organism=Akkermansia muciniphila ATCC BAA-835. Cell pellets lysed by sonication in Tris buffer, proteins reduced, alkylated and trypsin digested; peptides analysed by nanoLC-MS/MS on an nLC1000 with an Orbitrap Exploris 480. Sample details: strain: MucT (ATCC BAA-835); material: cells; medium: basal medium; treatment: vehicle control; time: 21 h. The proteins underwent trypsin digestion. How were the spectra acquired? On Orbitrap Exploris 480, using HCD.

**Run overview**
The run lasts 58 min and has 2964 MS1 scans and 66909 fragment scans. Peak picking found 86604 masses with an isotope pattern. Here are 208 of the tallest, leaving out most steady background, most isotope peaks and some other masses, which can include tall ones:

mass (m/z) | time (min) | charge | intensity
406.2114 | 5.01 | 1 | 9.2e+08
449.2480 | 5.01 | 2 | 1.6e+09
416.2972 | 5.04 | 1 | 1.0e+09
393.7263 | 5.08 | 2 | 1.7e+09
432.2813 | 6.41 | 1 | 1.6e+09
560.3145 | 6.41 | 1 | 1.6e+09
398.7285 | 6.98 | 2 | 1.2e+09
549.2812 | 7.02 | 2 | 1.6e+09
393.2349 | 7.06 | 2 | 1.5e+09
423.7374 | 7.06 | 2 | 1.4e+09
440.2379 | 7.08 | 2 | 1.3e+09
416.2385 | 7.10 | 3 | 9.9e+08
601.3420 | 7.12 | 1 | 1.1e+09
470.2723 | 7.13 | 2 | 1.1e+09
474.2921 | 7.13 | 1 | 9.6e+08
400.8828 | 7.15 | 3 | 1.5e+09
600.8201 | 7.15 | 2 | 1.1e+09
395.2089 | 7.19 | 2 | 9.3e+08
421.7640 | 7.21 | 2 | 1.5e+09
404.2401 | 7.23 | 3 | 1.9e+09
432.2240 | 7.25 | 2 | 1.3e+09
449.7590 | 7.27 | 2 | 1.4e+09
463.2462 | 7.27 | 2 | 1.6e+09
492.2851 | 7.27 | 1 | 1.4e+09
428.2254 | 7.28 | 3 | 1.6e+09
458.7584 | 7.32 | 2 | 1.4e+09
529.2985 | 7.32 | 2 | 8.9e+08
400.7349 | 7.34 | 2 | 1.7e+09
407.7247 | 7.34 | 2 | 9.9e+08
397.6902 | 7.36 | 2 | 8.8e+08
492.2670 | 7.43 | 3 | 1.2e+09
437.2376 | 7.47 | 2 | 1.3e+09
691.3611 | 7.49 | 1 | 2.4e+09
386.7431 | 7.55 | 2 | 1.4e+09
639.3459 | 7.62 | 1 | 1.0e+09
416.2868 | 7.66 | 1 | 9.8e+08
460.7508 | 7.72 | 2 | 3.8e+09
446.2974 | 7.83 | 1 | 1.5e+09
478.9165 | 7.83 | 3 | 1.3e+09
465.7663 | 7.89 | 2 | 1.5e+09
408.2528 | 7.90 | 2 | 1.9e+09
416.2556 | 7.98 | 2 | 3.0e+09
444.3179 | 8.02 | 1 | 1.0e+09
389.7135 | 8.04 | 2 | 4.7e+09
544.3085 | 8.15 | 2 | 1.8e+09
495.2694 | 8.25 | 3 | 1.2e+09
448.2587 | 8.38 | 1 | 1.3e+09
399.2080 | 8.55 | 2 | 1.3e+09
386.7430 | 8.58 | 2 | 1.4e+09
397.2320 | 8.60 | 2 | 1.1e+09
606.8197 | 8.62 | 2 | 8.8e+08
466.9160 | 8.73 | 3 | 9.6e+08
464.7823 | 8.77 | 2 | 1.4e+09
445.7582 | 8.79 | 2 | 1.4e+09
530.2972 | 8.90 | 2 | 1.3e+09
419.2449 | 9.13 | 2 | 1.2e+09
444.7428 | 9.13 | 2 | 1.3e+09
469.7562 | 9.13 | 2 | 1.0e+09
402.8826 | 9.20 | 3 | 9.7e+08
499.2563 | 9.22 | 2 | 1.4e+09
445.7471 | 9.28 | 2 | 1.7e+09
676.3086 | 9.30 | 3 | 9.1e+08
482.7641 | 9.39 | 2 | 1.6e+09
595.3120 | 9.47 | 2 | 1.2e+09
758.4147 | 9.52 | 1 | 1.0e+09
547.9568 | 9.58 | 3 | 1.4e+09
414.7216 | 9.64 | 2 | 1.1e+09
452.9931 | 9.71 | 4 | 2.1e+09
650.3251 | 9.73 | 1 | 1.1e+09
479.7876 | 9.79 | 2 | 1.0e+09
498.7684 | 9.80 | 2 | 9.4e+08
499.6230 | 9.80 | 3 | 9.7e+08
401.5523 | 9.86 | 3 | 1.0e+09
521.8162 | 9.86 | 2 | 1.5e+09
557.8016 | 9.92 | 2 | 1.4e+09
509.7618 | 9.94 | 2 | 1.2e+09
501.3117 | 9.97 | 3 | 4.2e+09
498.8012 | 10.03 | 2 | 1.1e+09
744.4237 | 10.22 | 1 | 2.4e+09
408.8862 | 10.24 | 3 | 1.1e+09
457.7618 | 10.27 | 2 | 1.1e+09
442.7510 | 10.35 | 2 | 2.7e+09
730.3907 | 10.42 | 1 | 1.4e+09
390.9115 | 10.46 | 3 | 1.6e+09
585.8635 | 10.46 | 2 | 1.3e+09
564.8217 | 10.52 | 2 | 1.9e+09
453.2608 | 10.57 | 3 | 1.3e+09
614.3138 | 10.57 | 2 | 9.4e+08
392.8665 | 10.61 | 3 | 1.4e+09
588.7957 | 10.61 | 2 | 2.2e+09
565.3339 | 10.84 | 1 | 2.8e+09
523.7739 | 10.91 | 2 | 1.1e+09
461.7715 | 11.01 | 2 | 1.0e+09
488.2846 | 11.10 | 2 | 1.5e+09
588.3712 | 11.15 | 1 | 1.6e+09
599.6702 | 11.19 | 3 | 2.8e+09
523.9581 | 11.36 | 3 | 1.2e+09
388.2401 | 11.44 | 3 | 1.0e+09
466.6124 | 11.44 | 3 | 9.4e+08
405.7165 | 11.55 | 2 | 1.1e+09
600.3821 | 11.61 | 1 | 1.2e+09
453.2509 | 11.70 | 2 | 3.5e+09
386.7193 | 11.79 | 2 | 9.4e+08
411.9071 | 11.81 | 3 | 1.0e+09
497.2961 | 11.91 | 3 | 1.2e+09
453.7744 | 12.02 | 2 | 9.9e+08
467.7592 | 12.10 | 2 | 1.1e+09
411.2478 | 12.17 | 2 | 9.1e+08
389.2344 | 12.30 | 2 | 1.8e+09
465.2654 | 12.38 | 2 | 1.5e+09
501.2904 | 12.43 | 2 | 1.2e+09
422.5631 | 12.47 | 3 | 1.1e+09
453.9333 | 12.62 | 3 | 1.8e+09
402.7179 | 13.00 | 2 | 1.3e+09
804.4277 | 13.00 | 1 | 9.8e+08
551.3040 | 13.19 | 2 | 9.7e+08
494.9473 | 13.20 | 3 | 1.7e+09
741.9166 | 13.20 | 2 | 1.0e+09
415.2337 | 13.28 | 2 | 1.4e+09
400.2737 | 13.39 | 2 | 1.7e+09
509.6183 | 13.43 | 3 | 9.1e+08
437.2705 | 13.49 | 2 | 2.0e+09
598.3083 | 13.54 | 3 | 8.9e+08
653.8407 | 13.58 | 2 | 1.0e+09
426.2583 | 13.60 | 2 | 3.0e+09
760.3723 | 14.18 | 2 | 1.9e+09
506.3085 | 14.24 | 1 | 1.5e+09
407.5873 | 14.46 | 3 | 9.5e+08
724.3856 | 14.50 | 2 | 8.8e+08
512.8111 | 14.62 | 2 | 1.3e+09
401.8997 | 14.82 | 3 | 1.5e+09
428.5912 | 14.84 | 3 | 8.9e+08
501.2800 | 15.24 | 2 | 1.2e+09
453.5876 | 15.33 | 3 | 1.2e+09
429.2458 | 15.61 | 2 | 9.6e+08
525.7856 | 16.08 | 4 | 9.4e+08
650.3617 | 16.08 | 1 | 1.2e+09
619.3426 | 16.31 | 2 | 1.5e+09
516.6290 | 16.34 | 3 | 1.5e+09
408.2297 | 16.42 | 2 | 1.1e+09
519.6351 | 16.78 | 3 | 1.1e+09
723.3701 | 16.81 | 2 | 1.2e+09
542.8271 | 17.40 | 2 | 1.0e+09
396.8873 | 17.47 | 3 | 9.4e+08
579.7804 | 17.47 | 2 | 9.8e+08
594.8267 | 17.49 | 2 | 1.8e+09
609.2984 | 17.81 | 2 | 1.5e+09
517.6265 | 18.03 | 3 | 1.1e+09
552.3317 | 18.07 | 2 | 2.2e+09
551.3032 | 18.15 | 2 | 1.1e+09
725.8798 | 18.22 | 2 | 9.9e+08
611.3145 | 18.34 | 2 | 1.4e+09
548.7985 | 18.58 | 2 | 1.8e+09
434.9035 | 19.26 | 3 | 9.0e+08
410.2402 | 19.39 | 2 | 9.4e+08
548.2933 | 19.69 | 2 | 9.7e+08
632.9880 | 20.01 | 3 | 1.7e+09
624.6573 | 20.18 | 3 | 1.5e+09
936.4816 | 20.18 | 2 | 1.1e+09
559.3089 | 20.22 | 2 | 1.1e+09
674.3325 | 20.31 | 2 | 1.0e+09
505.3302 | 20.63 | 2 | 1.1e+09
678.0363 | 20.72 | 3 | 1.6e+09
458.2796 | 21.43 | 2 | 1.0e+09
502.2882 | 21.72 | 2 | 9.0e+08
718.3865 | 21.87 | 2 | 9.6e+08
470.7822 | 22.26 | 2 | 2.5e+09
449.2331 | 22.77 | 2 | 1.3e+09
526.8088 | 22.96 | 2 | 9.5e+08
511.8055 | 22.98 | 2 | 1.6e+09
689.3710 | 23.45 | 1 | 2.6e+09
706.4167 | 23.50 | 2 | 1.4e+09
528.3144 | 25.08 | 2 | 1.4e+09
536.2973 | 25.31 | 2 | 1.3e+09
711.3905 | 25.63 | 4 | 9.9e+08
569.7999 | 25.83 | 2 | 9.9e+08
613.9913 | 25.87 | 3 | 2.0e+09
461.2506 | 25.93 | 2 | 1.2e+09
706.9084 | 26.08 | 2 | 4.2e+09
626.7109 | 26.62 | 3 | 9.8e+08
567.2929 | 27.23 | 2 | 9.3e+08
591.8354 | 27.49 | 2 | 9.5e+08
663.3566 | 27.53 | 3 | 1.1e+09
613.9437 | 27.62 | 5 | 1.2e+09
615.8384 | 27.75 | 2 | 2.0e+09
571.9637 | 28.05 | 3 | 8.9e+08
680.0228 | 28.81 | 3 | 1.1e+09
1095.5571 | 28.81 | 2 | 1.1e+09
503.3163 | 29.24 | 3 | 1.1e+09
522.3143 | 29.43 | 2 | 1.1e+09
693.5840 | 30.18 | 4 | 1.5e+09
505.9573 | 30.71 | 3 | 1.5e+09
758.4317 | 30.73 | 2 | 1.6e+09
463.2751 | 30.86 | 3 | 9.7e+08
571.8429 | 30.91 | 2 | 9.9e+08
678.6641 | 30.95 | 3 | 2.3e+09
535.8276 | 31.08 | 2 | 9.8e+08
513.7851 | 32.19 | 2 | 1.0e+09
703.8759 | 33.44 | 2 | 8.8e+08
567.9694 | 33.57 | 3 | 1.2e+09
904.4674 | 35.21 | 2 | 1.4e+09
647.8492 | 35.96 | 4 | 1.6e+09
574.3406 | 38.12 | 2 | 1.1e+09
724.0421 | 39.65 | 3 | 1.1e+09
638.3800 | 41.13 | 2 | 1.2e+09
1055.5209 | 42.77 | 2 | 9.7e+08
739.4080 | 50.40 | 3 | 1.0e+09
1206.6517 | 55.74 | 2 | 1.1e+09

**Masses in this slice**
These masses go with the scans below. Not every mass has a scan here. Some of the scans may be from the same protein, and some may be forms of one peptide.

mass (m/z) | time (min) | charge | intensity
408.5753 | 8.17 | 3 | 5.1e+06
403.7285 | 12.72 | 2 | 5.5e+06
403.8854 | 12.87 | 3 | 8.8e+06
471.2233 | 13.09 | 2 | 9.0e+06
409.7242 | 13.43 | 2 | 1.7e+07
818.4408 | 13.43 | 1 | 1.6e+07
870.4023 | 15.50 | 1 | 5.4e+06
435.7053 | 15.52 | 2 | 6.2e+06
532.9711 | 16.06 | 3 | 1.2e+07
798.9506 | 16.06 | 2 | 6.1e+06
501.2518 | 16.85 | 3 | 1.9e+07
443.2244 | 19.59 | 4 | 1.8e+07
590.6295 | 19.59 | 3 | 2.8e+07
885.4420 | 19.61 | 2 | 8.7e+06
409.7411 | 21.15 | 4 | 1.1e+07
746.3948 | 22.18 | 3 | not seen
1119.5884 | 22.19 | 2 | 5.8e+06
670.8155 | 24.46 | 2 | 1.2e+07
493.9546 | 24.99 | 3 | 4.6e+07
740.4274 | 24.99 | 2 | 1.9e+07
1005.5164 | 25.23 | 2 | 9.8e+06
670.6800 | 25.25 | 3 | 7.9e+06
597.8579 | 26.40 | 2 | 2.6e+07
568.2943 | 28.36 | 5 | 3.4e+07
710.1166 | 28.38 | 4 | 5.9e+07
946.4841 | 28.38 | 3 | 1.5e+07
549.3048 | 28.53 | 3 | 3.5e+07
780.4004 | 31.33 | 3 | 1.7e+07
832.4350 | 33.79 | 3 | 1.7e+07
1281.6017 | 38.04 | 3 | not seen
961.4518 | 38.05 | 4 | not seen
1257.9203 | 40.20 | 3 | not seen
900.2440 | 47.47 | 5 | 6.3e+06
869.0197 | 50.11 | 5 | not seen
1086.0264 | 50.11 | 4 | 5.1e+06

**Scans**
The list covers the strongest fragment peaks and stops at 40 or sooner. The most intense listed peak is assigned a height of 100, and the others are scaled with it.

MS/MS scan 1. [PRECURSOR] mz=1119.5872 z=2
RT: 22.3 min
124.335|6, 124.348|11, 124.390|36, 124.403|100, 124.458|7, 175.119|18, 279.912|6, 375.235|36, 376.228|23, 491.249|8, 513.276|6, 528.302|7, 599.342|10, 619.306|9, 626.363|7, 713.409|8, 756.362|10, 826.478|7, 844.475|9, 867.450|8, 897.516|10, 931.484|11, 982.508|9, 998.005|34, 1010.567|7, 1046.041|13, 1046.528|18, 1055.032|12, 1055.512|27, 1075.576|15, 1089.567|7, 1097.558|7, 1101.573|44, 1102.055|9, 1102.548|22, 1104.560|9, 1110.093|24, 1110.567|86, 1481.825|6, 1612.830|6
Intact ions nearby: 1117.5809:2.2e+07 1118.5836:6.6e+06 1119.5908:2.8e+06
Candidates, best first:
  ARGEVISIALANTGQHQDTGAK via the M+1 peak: good, 90%
From: FeS assembly protein SufB (Amuc_0488, B2UNV6)
Peak annotations: 491.25 [y5] | 619.31 [y6] | 756.36 [y7] | 513.28 [b5] | 626.36 [b6] | 826.48 [b8] | 897.52 [b9] | 1481.83 [b15] | 931.48 [b18++] | 1046.04 [b21++] | 1110.09 [p-H2O++] | 1110.57 [p-NH3++]

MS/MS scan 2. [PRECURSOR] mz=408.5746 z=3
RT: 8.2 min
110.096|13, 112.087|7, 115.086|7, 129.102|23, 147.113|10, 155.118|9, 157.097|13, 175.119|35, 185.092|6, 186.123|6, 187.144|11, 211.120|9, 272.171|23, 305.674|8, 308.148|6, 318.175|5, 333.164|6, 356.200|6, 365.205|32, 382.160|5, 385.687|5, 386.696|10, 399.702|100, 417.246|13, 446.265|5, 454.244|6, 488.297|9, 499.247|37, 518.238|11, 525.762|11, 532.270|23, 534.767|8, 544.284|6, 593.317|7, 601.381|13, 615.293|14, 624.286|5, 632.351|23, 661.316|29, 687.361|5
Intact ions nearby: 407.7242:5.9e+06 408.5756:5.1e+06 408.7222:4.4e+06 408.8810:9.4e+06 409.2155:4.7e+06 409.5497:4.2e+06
Candidates, best first:
  AAEHGKVAVITK: tentative, 60%
From: L-aspartate oxidase (Amuc_1079, B2UR20), if the peptide is right
Peak annotations: 147.11 [y1] | 129.10 [y1-H2O] | 115.09 [a2]

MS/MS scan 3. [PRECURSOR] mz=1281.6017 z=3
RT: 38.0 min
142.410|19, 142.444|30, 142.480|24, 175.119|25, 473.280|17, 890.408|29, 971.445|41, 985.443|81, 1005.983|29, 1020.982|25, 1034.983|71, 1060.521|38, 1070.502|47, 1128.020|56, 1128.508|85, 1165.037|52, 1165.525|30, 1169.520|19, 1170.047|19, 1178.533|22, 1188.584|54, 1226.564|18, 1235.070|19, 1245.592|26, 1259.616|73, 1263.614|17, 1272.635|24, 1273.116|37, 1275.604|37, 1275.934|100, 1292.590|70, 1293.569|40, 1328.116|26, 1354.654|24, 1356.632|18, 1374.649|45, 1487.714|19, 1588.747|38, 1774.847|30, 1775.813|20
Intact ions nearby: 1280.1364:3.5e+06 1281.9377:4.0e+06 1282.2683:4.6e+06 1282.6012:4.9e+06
Candidates, best first:
  AQGGIAAVWDRNDSFEDHVADTLDAGAGLC[Propionamide]NEQAVR: speculative, 35%
From: L-aspartate oxidase (Amuc_1079, B2UR20), if the peptide is right
Peak annotations: 175.12 [y1] | 473.28 [y4] | 890.41 [y7] | 1060.52 [y9] | 1188.58 [y11] | 1259.62 [y12] | 1374.65 [y13] | 1487.71 [y14] | 1774.85 [y17] | 1005.98 [y19++] | 1354.65 [b13] | 1588.75 [b15] | 985.44 [b18++] | 1034.98 [b19++] | 1070.50 [b20++] | 1128.02 [b21++] | 1178.53 [b22++] | 1235.07 [b23++] | 1292.59 [b24++] | 1328.12 [b25++] | 1356.63 [b26++] | 1293.57 [y24-H2O++] | 1169.52 [b22-H2O++] | 1226.56 [b23-NH3++] | 1275.60 [p-H2O+++] | 1275.93 [p-NH3+++]

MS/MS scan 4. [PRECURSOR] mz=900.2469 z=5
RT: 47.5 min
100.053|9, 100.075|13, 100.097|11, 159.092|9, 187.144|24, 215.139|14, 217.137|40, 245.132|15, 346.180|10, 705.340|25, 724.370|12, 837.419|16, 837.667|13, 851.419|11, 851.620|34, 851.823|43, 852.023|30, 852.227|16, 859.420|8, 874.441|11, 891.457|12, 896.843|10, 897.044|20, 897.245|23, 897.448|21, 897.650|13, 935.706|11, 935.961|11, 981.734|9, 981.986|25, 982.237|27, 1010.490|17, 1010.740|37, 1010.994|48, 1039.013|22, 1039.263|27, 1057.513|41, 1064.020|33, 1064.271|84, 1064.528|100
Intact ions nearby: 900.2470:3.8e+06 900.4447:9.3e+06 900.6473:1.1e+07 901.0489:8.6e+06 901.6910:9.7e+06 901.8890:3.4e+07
Candidates, best first:
  TIVEEGPDAIRELLEWGVNFDPGNQGEDYELAREGGHTKR: tentative, 60%
From: L-aspartate oxidase (Amuc_1079, B2UR20), if the peptide is right
Peak annotations: 859.42 [y15++] | 1057.51 [y19++] | 705.34 [y19+++] | 215.14 [b2] | 187.14 [a2] | 896.84 [p-NH3^5] | 159.09 [immonium W] | 897.04 [p-NH3^5 iso1] | 897.25 [p-NH3^5 iso2] | 897.45 [p-NH3^5 iso3]

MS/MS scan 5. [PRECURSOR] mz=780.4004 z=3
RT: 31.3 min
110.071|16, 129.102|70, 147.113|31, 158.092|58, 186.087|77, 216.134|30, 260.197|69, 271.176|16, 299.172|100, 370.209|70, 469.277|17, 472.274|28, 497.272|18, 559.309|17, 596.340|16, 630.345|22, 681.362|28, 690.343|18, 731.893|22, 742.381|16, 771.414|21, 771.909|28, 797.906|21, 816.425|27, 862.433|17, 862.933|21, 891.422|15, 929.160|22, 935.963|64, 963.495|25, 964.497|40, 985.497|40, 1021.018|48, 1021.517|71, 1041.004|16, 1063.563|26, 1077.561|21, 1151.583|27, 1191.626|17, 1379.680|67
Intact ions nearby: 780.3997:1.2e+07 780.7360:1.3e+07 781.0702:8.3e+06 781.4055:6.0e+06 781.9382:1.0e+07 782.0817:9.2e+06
Candidates, best first:
  NALAVFESKPMPTHWASPDIK: firm, 99%
From: FeS assembly protein SufB (Amuc_0488, B2UNV6)
Peak annotations: 147.11 [y1] | 260.20 [y2] | 472.27 [y4] | 559.31 [y5] | 630.35 [y6] | 816.43 [y7] | 1151.58 [y10] | 1379.68 [y12] | 690.34 [y12++] | 797.91 [y14++] | 862.43 [y15++] | 935.96 [y16++] | 985.50 [y17++] | 1021.02 [y18++] | 1077.56 [y19++] | 742.38 [y20+++] | 186.09 [b2] | 299.17 [b3] | 370.21 [b4] | 469.28 [b5] | 129.10 [y1-H2O] | 158.09 [a2] | 271.18 [a3] | 216.13 [int(SK)] | 110.07 [immonium H] | 862.93 [y15++ iso1] | 1021.52 [y18++ iso1]

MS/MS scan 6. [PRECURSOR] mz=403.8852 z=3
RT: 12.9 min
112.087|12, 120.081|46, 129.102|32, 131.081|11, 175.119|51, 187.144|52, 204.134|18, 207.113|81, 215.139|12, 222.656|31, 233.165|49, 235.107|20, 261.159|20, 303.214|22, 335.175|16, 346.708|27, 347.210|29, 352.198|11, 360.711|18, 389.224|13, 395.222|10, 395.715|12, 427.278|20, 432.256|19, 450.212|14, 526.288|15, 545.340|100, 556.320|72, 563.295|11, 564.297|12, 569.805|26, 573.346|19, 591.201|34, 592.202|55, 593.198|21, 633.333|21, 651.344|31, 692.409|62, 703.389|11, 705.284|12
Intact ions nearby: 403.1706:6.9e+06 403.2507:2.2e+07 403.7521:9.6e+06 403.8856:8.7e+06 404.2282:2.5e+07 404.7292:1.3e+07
Candidates, best first:
  ASYRGQVIMGK: good, 90%
From: FeS assembly protein SufB (Amuc_0488, B2UNV6)
Peak annotations: 204.13 [y2] | 335.18 [y3] | 526.29 [y9++] | 569.81 [y10++] | 129.10 [y1-H2O] | 131.08 [a2] | 112.09 [immonium R-NH3]

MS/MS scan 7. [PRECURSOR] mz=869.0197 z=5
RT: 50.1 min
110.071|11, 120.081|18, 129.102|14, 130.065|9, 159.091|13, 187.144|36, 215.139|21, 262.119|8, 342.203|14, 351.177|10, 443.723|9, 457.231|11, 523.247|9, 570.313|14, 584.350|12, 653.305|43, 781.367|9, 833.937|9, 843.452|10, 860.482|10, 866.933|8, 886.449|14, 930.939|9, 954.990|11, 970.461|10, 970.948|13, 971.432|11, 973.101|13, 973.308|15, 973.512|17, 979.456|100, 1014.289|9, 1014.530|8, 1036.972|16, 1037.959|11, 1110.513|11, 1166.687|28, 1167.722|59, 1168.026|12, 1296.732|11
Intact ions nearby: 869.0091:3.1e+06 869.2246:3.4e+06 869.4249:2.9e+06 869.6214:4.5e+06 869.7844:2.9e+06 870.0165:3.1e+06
Candidates, best first:
  TIVEEGPDAIRELLEWGVNFDPGNQGEDYELAREGGHTK: tentative, 60%
From: L-aspartate oxidase (Amuc_1079, B2UR20), if the peptide is right
Peak annotations: 781.37 [y14++] | 979.46 [y18++] | 653.31 [y18+++] | 1036.97 [y19++] | 1110.51 [y20++] | 215.14 [b2] | 954.99 [b17++] | 129.10 [y1-H2O] | 970.95 [y18-NH3++] | 187.14 [a2] | 262.12 [int(NF)] | 342.20 [int(IVE)] | 110.07 [immonium H] | 120.08 [immonium F] | 159.09 [immonium W]

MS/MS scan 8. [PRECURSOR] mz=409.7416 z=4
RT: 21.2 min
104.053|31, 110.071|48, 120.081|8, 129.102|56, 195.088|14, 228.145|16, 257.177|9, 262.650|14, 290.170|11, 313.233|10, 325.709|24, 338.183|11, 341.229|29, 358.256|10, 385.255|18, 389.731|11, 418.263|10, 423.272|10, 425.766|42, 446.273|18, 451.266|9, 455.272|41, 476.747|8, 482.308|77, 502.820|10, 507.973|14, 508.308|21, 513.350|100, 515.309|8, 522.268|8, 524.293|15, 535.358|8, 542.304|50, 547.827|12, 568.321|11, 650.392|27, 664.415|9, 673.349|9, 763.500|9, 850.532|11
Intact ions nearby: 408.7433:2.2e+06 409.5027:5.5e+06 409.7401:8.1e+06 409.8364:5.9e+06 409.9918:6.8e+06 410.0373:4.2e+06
Candidates, best first:
  RALNSMLSLHPLRK: firm, 99%
From: L-aspartate oxidase (Amuc_1079, B2UR20)
Peak annotations: 513.35 [y4] | 257.18 [y4++] | 325.71 [y5++] | 763.50 [y6] | 850.53 [y7] | 425.77 [y7++] | 482.31 [y8++] | 547.83 [y9++] | 228.15 [b2] | 341.23 [b3] | 455.27 [b4] | 542.30 [b5] | 673.35 [b6] | 129.10 [y1-H2O] | 524.29 [b5-H2O] | 262.65 [b5-H2O++] | 313.23 [a3] | 338.18 [int(SLH)] | 451.27 [int(LSLH)] | 104.05 [immonium M] | 110.07 [immonium H]

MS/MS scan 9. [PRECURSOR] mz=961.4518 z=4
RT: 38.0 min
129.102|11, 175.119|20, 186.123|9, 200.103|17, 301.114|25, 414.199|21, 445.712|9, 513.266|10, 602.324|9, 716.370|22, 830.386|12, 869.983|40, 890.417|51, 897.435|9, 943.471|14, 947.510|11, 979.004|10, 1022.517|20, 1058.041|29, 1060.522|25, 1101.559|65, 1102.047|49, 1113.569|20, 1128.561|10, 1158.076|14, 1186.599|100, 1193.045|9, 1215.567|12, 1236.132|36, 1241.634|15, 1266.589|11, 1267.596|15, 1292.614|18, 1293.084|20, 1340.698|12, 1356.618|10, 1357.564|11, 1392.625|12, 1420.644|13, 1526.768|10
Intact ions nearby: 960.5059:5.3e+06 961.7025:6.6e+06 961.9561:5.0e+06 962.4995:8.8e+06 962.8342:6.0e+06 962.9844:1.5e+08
Candidates, best first:
  AQGGIAAVWDRNDSFEDHVADTLDAGAGLC[Propionamide]NEQAVR: tentative, 40%
From: L-aspartate oxidase (Amuc_1079, B2UR20), if the peptide is right
Peak annotations: 175.12 [y1] | 602.32 [y5] | 716.37 [y6] | 890.42 [y7] | 445.71 [y7++] | 1060.52 [y9] | 830.39 [y23+++] | 200.10 [b2] | 1356.62 [b26++] | 1420.64 [b28++] | 1193.05 [y22-NH3++]

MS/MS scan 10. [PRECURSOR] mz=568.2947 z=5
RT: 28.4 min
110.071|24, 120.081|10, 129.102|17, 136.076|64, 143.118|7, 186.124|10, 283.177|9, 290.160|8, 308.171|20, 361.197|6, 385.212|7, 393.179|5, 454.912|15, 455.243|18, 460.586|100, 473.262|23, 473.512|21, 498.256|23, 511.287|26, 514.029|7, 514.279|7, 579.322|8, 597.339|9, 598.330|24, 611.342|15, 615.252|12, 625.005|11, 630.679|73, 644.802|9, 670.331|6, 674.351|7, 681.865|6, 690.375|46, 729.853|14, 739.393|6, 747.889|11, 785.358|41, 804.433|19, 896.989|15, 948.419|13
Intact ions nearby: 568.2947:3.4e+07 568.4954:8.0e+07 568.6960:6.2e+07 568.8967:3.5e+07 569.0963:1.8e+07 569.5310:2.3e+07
Candidates, best first:
  GLHFNTDYPGKLDHRFVTQLHRW: firm, 99%
From: L-aspartate oxidase (Amuc_1079, B2UR20)
Peak annotations: 361.20 [y2] | 498.26 [y3] | 611.34 [y4] | 739.39 [y5] | 690.38 [y10++] | 460.59 [y10+++] | 747.89 [y11++] | 804.43 [y12++] | 579.32 [y13+++] | 896.99 [y14++] | 598.33 [y14+++] | 630.68 [y15+++] | 308.17 [b3] | 455.24 [b4] | 670.33 [b6] | 785.36 [b7] | 393.18 [b7++] | 948.42 [b8] | 729.85 [b13++] | 681.87 [y10-NH3++] | 290.16 [b3-H2O] | 143.12 [a2] | 186.12 [int(GK)] | 283.18 [int(PGK)] | 511.29 [int(PGKLD)] | 110.07 [immonium H] | 120.08 [immonium F] | 136.08 [immonium Y]

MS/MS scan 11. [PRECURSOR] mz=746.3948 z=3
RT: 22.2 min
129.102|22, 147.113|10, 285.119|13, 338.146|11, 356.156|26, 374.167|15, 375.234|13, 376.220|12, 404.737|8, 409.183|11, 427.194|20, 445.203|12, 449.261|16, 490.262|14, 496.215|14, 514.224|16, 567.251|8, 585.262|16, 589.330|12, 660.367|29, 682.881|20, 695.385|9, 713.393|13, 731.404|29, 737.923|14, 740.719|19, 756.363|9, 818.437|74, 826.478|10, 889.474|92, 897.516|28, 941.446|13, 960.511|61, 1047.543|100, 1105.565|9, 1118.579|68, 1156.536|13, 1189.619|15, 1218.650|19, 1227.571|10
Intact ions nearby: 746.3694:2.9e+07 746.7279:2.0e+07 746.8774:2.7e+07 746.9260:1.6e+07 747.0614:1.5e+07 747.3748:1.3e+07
Candidates, best first:
  ARGEVISIALANTGQHQDTGAK: good, 90%
From: FeS assembly protein SufB (Amuc_0488, B2UNV6)
Peak annotations: 147.11 [y1] | 376.22 [y4] | 756.36 [y7] | 941.45 [y9] | 1156.54 [y11] | 1227.57 [y12] | 713.39 [b7] | 826.48 [b8] | 897.52 [b9] | 449.26 [b9++] | 129.10 [y1-H2O] | 695.39 [b7-H2O] | 404.74 [b8-H2O++] | 740.72 [p-NH3+++]
Another precursor seems to contribute: GASSAASAASAAVDTVR/2 at m/z 746.37, with 374.17 [b5] | 375.23 [y3] | 445.20 [b6] | 490.26 [y4] | 589.33 [y5] | 660.37 [y6] | 731.40 [y7] | 818.44 [y8] | 889.47 [y9] | 960.51 [y10] | 1047.54 [y11] | 1118.58 [y12] | 1189.62 [y13]

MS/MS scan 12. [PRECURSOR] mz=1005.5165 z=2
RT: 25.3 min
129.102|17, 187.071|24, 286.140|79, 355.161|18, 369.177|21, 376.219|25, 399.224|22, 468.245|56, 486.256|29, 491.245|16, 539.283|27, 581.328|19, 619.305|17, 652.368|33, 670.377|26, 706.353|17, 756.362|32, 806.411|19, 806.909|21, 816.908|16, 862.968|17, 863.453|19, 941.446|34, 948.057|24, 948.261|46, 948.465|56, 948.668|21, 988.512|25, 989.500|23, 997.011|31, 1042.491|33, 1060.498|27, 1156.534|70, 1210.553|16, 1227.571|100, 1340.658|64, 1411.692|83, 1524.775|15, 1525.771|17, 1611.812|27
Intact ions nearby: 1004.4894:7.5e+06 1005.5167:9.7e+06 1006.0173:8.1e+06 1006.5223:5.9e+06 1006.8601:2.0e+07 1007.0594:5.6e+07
Against scan 11, the neutral mass is about 227.14 Da lighter. Shared peaks include that scan's y4, y7, y9, y11 and y12. Shifted by that mass: that scan's b7 to 486.26 (b5 here), b9 to 670.38 (b7 here).
Candidates, best first:
  GEVISIALANTGQHQDTGAK: firm, 99%
From: FeS assembly protein SufB (Amuc_0488, B2UNV6)
Peak annotations: 376.22 [y4] | 491.25 [y5] | 619.31 [y6] | 756.36 [y7] | 941.45 [y9] | 1042.49 [y10] | 1156.53 [y11] | 1227.57 [y12] | 1340.66 [y13] | 1411.69 [y14] | 706.35 [y14++] | 1524.78 [y15] | 1611.81 [y16] | 806.41 [y16++] | 187.07 [b2] | 286.14 [b3] | 399.22 [b4] | 486.26 [b5] | 670.38 [b7] | 129.10 [y1-H2O] | 1210.55 [y12-NH3] | 468.25 [b5-H2O] | 581.33 [b6-H2O] | 652.37 [b7-H2O] | 997.01 [p-NH3++] | 806.91 [y16++ iso1] | 1525.77 [y15 iso1]

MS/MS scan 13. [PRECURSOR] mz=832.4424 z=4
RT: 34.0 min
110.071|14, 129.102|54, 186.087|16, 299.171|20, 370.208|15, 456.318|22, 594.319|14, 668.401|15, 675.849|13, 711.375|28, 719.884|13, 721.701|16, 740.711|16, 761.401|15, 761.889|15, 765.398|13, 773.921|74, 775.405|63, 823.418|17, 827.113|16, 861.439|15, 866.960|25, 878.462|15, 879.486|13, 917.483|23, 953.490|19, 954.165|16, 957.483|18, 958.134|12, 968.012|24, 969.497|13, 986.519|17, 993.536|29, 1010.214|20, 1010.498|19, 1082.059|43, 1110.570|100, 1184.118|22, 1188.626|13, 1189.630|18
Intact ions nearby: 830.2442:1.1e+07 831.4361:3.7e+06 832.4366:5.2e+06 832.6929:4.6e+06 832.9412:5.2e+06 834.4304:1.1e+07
Relative to scan 5, the neutral mass is about 987.56 Da heavier. The peaks in common include scan 5's b2, b3 and b4. Shifted by that mass, divided by the ion's charge: scan 5's y12++ to 1184.12 (y20++ here).
Candidates, best first:
  NALAVFESKPMPTHWASPDIKKIDFSQIR: good, 90%
From: FeS assembly protein SufB (Amuc_0488, B2UNV6)
Peak annotations: 765.40 [y6] | 878.46 [y7] | 773.92 [y13++] | 1184.12 [y20++] | 953.49 [y24+++] | 986.52 [y25+++] | 1010.21 [y26+++] | 186.09 [b2] | 299.17 [b3] | 370.21 [b4] | 1188.63 [b11] | 861.44 [y7-NH3] | 110.07 [immonium H] | 1189.63 [b11 iso1]
Another precursor seems to contribute: KITIPDPNNIGPMTTWPPRKPGAIYMGGFR/4 at m/z 832.19, with 456.32 [b4] | 668.40 [b6] | 879.49 [b8] | 993.54 [b9]

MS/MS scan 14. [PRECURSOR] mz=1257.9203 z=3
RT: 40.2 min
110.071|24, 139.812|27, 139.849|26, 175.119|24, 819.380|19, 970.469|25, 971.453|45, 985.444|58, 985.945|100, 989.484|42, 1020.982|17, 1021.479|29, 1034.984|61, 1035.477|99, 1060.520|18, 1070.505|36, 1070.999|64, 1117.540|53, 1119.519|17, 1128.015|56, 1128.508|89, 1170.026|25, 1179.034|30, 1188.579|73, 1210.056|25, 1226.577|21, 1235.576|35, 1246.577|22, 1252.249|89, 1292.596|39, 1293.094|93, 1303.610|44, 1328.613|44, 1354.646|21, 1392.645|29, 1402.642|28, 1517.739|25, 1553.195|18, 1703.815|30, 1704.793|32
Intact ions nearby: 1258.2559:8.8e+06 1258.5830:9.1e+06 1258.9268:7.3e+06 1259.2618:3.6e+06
Candidates, best first:
  AQGGIAAVWDRNDSFEDHVADTLDAGAGLCNEQAVR: good, 90%
From: L-aspartate oxidase (Amuc_1079, B2UR20)
Peak annotations: 175.12 [y1] | 819.38 [y7] | 989.48 [y9] | 1060.52 [y10] | 1117.54 [y11] | 1188.58 [y12] | 1303.61 [y13] | 1517.74 [y15] | 1703.82 [y17] | 970.47 [y19++] | 1354.65 [b13] | 985.44 [b18++] | 1034.98 [b19++] | 1070.51 [b20++] | 1128.02 [b21++] | 1292.60 [b24++] | 1170.03 [b22-NH3++] | 1226.58 [b23-NH3++] | 1252.25 [p-NH3+++] | 110.07 [immonium H] | 985.95 [b18++ iso1] | 1035.48 [b19++ iso1] | 1071.00 [b20++ iso1] | 1128.51 [b21++ iso1] | 1293.09 [b24++ iso1]

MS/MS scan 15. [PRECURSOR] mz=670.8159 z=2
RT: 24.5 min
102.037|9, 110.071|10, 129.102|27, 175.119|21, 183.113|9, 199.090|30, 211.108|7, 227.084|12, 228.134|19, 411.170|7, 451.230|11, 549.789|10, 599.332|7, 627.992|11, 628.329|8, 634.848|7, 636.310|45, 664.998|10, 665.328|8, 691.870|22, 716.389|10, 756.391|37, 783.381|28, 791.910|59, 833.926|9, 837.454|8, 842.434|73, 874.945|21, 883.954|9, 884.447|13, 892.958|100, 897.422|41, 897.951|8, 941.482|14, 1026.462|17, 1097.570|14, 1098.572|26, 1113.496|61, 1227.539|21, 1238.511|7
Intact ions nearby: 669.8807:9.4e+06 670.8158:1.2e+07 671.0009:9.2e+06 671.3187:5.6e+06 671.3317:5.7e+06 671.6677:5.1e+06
Candidates, best first:
  INSENFGQFER: firm, 99%
From: FeS assembly protein SufB (Amuc_0488, B2UNV6)
Peak annotations: 175.12 [y1] | 451.23 [y3] | 636.31 [y5] | 783.38 [y6] | 897.42 [y7] | 1026.46 [y8] | 1113.50 [y9] | 1227.54 [y10] | 228.13 [b2] | 211.11 [b2-NH3]

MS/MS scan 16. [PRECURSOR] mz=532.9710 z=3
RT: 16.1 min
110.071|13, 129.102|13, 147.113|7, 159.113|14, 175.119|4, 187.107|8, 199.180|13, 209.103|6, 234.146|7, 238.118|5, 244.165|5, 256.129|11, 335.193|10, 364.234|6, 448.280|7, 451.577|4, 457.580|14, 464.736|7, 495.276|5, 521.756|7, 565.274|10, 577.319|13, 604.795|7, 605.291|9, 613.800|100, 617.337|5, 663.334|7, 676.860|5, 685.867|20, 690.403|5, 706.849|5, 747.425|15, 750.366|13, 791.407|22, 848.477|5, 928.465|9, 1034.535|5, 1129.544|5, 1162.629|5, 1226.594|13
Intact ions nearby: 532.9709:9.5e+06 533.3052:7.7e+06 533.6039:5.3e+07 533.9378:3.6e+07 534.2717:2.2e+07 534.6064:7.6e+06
Candidates, best first:
  ILHAKDATGLEITSK: firm, 99%
From: L-aspartate oxidase (Amuc_1079, B2UR20)
Peak annotations: 147.11 [y1] | 234.15 [y2] | 335.19 [y3] | 448.28 [y4] | 577.32 [y5] | 690.40 [y6] | 747.43 [y7] | 848.48 [y8] | 1034.54 [y10] | 1162.63 [y11] | 617.34 [y12++] | 685.87 [y13++] | 457.58 [y13+++] | 495.28 [y14+++] | 364.23 [b3] | 129.10 [y1-H2O] | 676.86 [y13-H2O++] | 199.18 [a2] | 110.07 [immonium H]
Another precursor seems to contribute: VSSVPSNHGESIVMR/3 at m/z 533.60, with 175.12 [y1] | 187.11 [b2] | 791.41 [y7] | 928.47 [y8] | 1129.54 [y10] | 1226.59 [y11]

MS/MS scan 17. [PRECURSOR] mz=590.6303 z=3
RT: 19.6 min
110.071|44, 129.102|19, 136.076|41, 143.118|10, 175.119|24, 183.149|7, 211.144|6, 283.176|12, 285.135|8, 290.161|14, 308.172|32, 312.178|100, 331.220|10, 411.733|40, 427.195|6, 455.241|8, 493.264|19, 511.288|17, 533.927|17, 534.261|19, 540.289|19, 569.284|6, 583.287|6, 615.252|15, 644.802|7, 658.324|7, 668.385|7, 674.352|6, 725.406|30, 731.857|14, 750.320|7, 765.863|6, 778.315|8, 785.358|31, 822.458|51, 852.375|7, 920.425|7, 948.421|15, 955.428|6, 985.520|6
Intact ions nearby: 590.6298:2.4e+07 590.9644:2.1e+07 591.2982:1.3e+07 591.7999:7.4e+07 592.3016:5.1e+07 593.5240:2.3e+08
Compared with scan 10, this peptide measures about 1067.57 Da lighter. Shared peaks include that scan's b3, b4, b7 and b8.
Candidates, best first:
  GLHFNTDYPGKLDHR: firm, 99%
From: L-aspartate oxidase (Amuc_1079, B2UR20)
Peak annotations: 175.12 [y1] | 312.18 [y2] | 540.29 [y4] | 668.39 [y5] | 725.41 [y6] | 822.46 [y7] | 411.73 [y7++] | 985.52 [y8] | 493.26 [y8++] | 658.32 [y11++] | 731.86 [y12++] | 533.93 [y13+++] | 308.17 [b3] | 455.24 [b4] | 569.28 [b5] | 785.36 [b7] | 948.42 [b8] | 290.16 [b3-H2O] | 143.12 [a2] | 920.43 [a8] | 283.18 [int(PGK)] | 285.14 [int(HF)] | 511.29 [int(PGKLD)] | 110.07 [immonium H] | 136.08 [immonium Y] | 534.26 [y13+++ iso1]

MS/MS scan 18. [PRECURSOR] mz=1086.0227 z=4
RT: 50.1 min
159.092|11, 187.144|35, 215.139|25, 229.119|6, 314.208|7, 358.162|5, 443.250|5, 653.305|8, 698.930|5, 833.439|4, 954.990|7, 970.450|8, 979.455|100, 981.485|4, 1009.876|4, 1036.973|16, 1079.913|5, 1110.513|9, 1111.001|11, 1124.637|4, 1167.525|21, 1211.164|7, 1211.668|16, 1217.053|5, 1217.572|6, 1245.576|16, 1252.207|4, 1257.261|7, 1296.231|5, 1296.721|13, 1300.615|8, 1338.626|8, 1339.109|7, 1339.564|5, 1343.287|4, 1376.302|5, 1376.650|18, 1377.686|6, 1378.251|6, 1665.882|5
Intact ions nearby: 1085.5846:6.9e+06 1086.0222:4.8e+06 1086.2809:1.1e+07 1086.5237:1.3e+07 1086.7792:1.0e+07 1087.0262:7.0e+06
Candidates, best first:
  TIVEEGPDAIRELLEWGVNFDPGNQGEDYELAREGGHTK: good, 90%
From: L-aspartate oxidase (Amuc_1079, B2UR20)
Peak annotations: 979.46 [y18++] | 653.31 [y18+++] | 1036.97 [y19++] | 1110.51 [y20++] | 1167.53 [y21++] | 1217.05 [y22++] | 1245.58 [y23++] | 1338.63 [y24++] | 1257.26 [y34+++] | 1343.29 [y36+++] | 1376.30 [y37+++] | 215.14 [b2] | 314.21 [b3] | 443.25 [b4] | 1665.88 [b15] | 833.44 [b15++] | 954.99 [b17++] | 1300.62 [b35+++] | 970.45 [y18-H2O++] | 187.14 [a2] | 229.12 [int(VE)] | 358.16 [int(VEE)] | 159.09 [immonium W]

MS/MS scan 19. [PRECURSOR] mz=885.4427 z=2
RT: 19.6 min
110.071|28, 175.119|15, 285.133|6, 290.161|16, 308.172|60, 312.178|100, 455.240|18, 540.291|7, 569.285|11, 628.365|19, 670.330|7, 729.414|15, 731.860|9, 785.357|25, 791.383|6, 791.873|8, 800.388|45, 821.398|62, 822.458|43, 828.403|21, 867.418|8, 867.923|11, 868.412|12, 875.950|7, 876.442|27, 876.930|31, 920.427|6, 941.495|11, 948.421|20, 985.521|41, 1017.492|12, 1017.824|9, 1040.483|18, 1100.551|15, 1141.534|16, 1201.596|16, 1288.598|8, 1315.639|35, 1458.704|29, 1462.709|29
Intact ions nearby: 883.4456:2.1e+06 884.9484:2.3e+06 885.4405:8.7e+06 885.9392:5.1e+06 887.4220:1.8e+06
Same neutral mass as scan 17, at another charge and at about the same time. The peaks in common include that scan's b7, b8, y1, y2, y4, y7, y8 and y12++.
Candidates, best first:
  GLHFNTDYPGKLDHR: firm, 99%
From: L-aspartate oxidase (Amuc_1079, B2UR20)
Peak annotations: 175.12 [y1] | 312.18 [y2] | 540.29 [y4] | 822.46 [y7] | 985.52 [y8] | 1100.55 [y9] | 1201.60 [y10] | 1315.64 [y11] | 1462.71 [y12] | 731.86 [y12++] | 800.39 [y13++] | 308.17 [b3] | 455.24 [b4] | 569.29 [b5] | 670.33 [b6] | 785.36 [b7] | 948.42 [b8] | 1458.70 [b13] | 791.38 [y13-H2O++] | 791.87 [y13-NH3++] | 290.16 [b3-H2O] | 920.43 [a8] | 876.44 [p-H2O++] | 876.93 [p-NH3++] | 285.13 [int(HF)] | 110.07 [immonium H]

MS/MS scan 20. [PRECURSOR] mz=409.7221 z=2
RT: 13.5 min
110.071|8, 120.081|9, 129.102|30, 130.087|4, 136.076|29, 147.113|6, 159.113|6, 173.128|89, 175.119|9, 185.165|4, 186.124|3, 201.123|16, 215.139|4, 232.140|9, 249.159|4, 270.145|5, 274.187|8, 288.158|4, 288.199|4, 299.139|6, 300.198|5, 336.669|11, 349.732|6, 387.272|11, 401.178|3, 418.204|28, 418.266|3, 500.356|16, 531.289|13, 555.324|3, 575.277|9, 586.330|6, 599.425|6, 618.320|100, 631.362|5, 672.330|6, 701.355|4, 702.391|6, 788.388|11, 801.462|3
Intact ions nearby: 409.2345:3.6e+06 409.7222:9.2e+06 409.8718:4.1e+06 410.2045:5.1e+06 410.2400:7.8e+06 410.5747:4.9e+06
Candidates, best first:
  SISIGEGR: firm, 99%
From: FeS assembly protein SufB (Amuc_0488, B2UNV6)
Peak annotations: 175.12 [y1] | 232.14 [y2] | 418.20 [y4] | 531.29 [y5] | 618.32 [y6] | 201.12 [b2] | 288.16 [b3] | 401.18 [y4-NH3] | 270.15 [b3-H2O] | 173.13 [a2]
Another precursor seems to contribute: GKELVFHATVK/3 at m/z 410.24, with 147.11 [y1] | 186.12 [b2] | 418.27 [y4] | 555.32 [y5] | 702.39 [y6] | 801.46 [y7]

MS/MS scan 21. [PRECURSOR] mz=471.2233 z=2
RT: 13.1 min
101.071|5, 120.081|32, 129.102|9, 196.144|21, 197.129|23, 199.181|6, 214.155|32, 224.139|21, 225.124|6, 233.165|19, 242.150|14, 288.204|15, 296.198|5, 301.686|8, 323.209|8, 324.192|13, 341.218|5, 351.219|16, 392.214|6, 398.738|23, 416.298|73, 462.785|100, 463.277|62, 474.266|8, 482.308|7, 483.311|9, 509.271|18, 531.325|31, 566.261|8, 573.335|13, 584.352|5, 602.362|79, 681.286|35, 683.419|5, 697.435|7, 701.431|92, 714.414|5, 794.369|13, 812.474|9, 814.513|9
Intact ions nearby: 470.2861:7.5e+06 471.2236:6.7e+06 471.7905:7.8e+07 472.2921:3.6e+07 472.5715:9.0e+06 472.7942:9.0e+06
Candidates, best first:
  FLDC[Propionamide]SSAK: tentative, 40%
From: L-aspartate oxidase (Amuc_1079, B2UR20), if the peptide is right
Peak annotations: 392.21 [y4] | 566.26 [y5] | 681.29 [y6] | 794.37 [y7] | 129.10 [y1-H2O] | 233.17 [a2] | 120.08 [immonium F]

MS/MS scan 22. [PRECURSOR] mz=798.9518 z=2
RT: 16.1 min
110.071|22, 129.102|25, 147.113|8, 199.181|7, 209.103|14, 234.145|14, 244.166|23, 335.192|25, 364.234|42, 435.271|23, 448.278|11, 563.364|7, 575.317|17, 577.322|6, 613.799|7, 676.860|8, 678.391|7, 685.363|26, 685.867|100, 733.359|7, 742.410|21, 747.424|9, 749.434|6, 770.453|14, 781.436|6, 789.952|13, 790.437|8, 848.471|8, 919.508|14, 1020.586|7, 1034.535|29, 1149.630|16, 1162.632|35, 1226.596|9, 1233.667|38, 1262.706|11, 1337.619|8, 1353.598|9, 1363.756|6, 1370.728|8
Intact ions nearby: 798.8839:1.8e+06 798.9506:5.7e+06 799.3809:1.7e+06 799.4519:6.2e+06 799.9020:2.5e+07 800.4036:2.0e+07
The same neutral mass as scan 16, in a different charge state and at about the same time. Shared peaks include that scan's y3, y4, y5, y7, y8, y10, y11 and y13++.
Candidates, best first:
  ILHAKDATGLEITSK: firm, 99%
From: L-aspartate oxidase (Amuc_1079, B2UR20)
Peak annotations: 147.11 [y1] | 234.15 [y2] | 335.19 [y3] | 448.28 [y4] | 577.32 [y5] | 747.42 [y7] | 848.47 [y8] | 919.51 [y9] | 1034.54 [y10] | 1162.63 [y11] | 1233.67 [y12] | 1370.73 [y13] | 685.87 [y13++] | 742.41 [y14++] | 364.23 [b3] | 435.27 [b4] | 563.36 [b5] | 678.39 [b6] | 749.43 [b7] | 1020.59 [b10] | 1149.63 [b11] | 575.32 [b11++] | 1262.71 [b12] | 1363.76 [b13] | 129.10 [y1-H2O] | 676.86 [y13-H2O++] | 199.18 [a2] | 789.95 [p-H2O++] | 790.44 [p-NH3++] | 209.10 [int(HA)] | 110.07 [immonium H]

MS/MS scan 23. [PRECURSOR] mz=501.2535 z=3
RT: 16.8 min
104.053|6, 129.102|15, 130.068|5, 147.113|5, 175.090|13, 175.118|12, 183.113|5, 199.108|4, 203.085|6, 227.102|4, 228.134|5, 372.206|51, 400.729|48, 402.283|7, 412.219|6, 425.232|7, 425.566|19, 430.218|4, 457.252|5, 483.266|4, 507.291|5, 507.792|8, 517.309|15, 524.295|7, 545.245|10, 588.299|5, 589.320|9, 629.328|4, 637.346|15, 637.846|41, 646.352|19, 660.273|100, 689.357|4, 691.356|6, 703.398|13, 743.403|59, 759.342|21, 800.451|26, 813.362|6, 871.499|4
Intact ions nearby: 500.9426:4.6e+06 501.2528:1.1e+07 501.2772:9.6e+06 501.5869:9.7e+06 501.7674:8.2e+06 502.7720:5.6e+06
Candidates, best first:
  RSWDDVPEDVKR: firm, 99%
From: FeS assembly protein SufB (Amuc_0488, B2UNV6)
Peak annotations: 175.12 [y1] | 402.28 [y3] | 517.31 [y4] | 646.35 [y5] | 743.40 [y6] | 372.21 [y6++] | 430.22 [b3] | 545.25 [b4] | 660.27 [b5] | 759.34 [b6] | 629.33 [y5-NH3] | 199.11 [int(PE-CO)] | 227.10 [int(PE)]

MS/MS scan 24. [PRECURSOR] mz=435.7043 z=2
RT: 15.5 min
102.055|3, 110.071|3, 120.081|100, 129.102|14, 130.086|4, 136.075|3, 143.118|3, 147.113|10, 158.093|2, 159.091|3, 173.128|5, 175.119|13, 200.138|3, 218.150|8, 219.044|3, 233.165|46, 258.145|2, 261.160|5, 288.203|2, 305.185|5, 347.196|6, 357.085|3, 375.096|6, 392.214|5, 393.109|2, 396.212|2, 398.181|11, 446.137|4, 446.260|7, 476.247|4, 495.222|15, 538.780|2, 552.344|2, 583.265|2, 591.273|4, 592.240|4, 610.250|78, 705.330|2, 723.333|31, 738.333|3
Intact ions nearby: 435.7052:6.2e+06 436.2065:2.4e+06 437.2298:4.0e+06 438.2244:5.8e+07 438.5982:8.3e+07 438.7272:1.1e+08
Candidates, best first:
  FLDCSSAK: firm, 99%
From: L-aspartate oxidase (Amuc_1079, B2UR20)
Peak annotations: 147.11 [y1] | 218.15 [y2] | 305.19 [y3] | 392.21 [y4] | 495.22 [y5] | 610.25 [y6] | 723.33 [y7] | 261.16 [b2] | 129.10 [y1-H2O] | 130.09 [y1-NH3] | 200.14 [y2-H2O] | 592.24 [y6-H2O] | 705.33 [y7-H2O] | 233.17 [a2] | 219.04 [int(DC)] | 393.11 [int(DCSS)] | 120.08 [immonium F]

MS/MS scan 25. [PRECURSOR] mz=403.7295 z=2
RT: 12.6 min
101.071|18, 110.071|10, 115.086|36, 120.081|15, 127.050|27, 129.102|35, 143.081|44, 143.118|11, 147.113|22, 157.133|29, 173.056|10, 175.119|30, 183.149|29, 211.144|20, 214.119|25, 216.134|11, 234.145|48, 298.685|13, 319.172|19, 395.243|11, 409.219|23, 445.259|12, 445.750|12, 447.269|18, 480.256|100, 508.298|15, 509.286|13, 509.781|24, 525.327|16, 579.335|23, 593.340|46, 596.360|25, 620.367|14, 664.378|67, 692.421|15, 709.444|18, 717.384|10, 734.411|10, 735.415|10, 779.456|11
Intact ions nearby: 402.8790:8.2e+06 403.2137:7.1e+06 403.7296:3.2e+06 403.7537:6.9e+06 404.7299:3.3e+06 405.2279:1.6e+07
Candidates, best first:
  AAAIAYAR: firm, 99%
From: Uncharacterized oxidoreductase YghA (Amuc_0777, B2UQ76)
Peak annotations: 175.12 [y1] | 409.22 [y3] | 480.26 [y4] | 593.34 [y5] | 664.38 [y6] | 735.42 [y7] | 143.08 [b2] | 214.12 [b3] | 115.09 [a2]

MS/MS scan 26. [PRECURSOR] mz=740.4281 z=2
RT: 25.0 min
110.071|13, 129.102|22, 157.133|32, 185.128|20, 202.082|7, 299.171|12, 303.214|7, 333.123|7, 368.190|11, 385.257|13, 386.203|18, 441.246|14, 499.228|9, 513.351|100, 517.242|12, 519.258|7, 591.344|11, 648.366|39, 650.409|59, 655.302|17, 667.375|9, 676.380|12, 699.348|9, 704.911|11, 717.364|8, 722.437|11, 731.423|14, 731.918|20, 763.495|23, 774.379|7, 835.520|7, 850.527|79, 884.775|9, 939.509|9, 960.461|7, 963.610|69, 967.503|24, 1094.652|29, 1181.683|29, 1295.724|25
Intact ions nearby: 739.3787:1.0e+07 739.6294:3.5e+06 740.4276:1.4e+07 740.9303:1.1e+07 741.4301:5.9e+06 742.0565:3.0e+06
Compared with scan 8, the neutral mass is about 156.10 Da lighter. Recurring here: scan 8's y4, y6 and y7. Shifted by that mass: scan 8's b3 to 185.13 (b2 here), b4 to 299.17 (b3 here), b5 to 386.20 (b4 here), b6 to 517.24 (b5 here).
Candidates, best first:
  ALNSMLSLHPLRK: firm, 99%
From: L-aspartate oxidase (Amuc_1079, B2UR20)
Peak annotations: 303.21 [y2] | 513.35 [y4] | 650.41 [y5] | 763.50 [y6] | 850.53 [y7] | 963.61 [y8] | 1094.65 [y9] | 1181.68 [y10] | 591.34 [y10++] | 1295.72 [y11] | 648.37 [y11++] | 704.91 [y12++] | 185.13 [b2] | 299.17 [b3] | 386.20 [b4] | 517.24 [b5] | 717.36 [b7] | 967.50 [b9] | 667.38 [b12++] | 129.10 [y1-H2O] | 368.19 [b4-H2O] | 699.35 [b7-H2O] | 157.13 [a2] | 939.51 [a9] | 731.42 [p-H2O++] | 731.92 [p-NH3++] | 202.08 [int(NS)] | 333.12 [int(NSM)] | 110.07 [immonium H]

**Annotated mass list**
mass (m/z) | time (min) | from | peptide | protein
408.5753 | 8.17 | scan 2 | AAEHGKVAVITK (uncertain) | L-aspartate oxidase (B2UR20), if the peptide is right
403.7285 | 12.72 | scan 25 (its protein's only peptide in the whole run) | AAAIAYAR | Uncharacterized oxidoreductase YghA (B2UQ76) (rests on one peptide)
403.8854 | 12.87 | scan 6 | ASYRGQVIMGK | FeS assembly protein SufB (B2UNV6)
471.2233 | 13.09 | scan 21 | FLDC[Propionamide]SSAK (only a guess) | L-aspartate oxidase (B2UR20), if the peptide is right
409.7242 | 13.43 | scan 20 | SISIGEGR | FeS assembly protein SufB (B2UNV6)
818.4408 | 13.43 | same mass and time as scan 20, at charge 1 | SISIGEGR | FeS assembly protein SufB (B2UNV6)
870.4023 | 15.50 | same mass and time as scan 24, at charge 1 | FLDCSSAK | L-aspartate oxidase (B2UR20)
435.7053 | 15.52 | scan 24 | FLDCSSAK | L-aspartate oxidase (B2UR20)
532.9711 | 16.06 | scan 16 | ILHAKDATGLEITSK | L-aspartate oxidase (B2UR20)
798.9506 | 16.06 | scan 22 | ILHAKDATGLEITSK | L-aspartate oxidase (B2UR20)
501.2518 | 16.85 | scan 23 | RSWDDVPEDVKR | FeS assembly protein SufB (B2UNV6)
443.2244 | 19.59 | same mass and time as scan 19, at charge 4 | GLHFNTDYPGKLDHR | L-aspartate oxidase (B2UR20)
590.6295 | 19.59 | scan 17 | GLHFNTDYPGKLDHR | L-aspartate oxidase (B2UR20)
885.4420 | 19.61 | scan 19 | GLHFNTDYPGKLDHR | L-aspartate oxidase (B2UR20)
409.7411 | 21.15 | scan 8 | RALNSMLSLHPLRK | L-aspartate oxidase (B2UR20)
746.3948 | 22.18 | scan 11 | ARGEVISIALANTGQHQDTGAK | FeS assembly protein SufB (B2UNV6)
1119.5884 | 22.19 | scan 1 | ARGEVISIALANTGQHQDTGAK via the M+1 peak | FeS assembly protein SufB (B2UNV6)
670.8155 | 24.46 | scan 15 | INSENFGQFER | FeS assembly protein SufB (B2UNV6)
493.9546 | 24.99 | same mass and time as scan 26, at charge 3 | ALNSMLSLHPLRK | L-aspartate oxidase (B2UR20)
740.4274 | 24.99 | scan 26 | ALNSMLSLHPLRK | L-aspartate oxidase (B2UR20)
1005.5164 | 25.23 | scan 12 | GEVISIALANTGQHQDTGAK | FeS assembly protein SufB (B2UNV6)
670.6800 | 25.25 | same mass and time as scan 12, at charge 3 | GEVISIALANTGQHQDTGAK | FeS assembly protein SufB (B2UNV6)
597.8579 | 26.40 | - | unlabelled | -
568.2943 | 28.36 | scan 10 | GLHFNTDYPGKLDHRFVTQLHRW | L-aspartate oxidase (B2UR20)
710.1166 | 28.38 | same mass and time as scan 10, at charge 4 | GLHFNTDYPGKLDHRFVTQLHRW | L-aspartate oxidase (B2UR20)
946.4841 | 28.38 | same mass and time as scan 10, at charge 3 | GLHFNTDYPGKLDHRFVTQLHRW | L-aspartate oxidase (B2UR20)
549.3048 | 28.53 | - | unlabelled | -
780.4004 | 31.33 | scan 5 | NALAVFESKPMPTHWASPDIK | FeS assembly protein SufB (B2UNV6)
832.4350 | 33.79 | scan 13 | NALAVFESKPMPTHWASPDIKKIDFSQIR | FeS assembly protein SufB (B2UNV6)
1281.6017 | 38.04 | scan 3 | AQGGIAAVWDRNDSFEDHVADTLDAGAGLC[Propionamide]NEQAVR (only a guess) | L-aspartate oxidase (B2UR20), if the peptide is right
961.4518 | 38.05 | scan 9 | AQGGIAAVWDRNDSFEDHVADTLDAGAGLC[Propionamide]NEQAVR (only a guess) | L-aspartate oxidase (B2UR20), if the peptide is right
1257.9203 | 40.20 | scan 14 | AQGGIAAVWDRNDSFEDHVADTLDAGAGLCNEQAVR | L-aspartate oxidase (B2UR20)
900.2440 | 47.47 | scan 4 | TIVEEGPDAIRELLEWGVNFDPGNQGEDYELAREGGHTKR (uncertain) | L-aspartate oxidase (B2UR20), if the peptide is right
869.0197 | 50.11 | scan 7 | TIVEEGPDAIRELLEWGVNFDPGNQGEDYELAREGGHTK (uncertain) | L-aspartate oxidase (B2UR20), if the peptide is right
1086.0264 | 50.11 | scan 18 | TIVEEGPDAIRELLEWGVNFDPGNQGEDYELAREGGHTK | L-aspartate oxidase (B2UR20)

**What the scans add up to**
- Scans 1, 5, 6, 11, 12, 13, 15, 20 and 23: 8 peptides of FeS assembly protein SufB (Amuc_0488, B2UNV6). These scans cover residues 64-92, 103-114, 217-227, 322-343 and 359-377 of its 478 residues.
- Scans 8, 10, 14, 16, 17, 18, 19, 22, 24 and 26: 8 peptides of L-aspartate oxidase (Amuc_1079, B2UR20). These scans cover residues 36-118, 121-135, 398-411 and 512-534 of its 534 residues. Scans 2, 3, 4, 7, 9 and 21 may belong here too.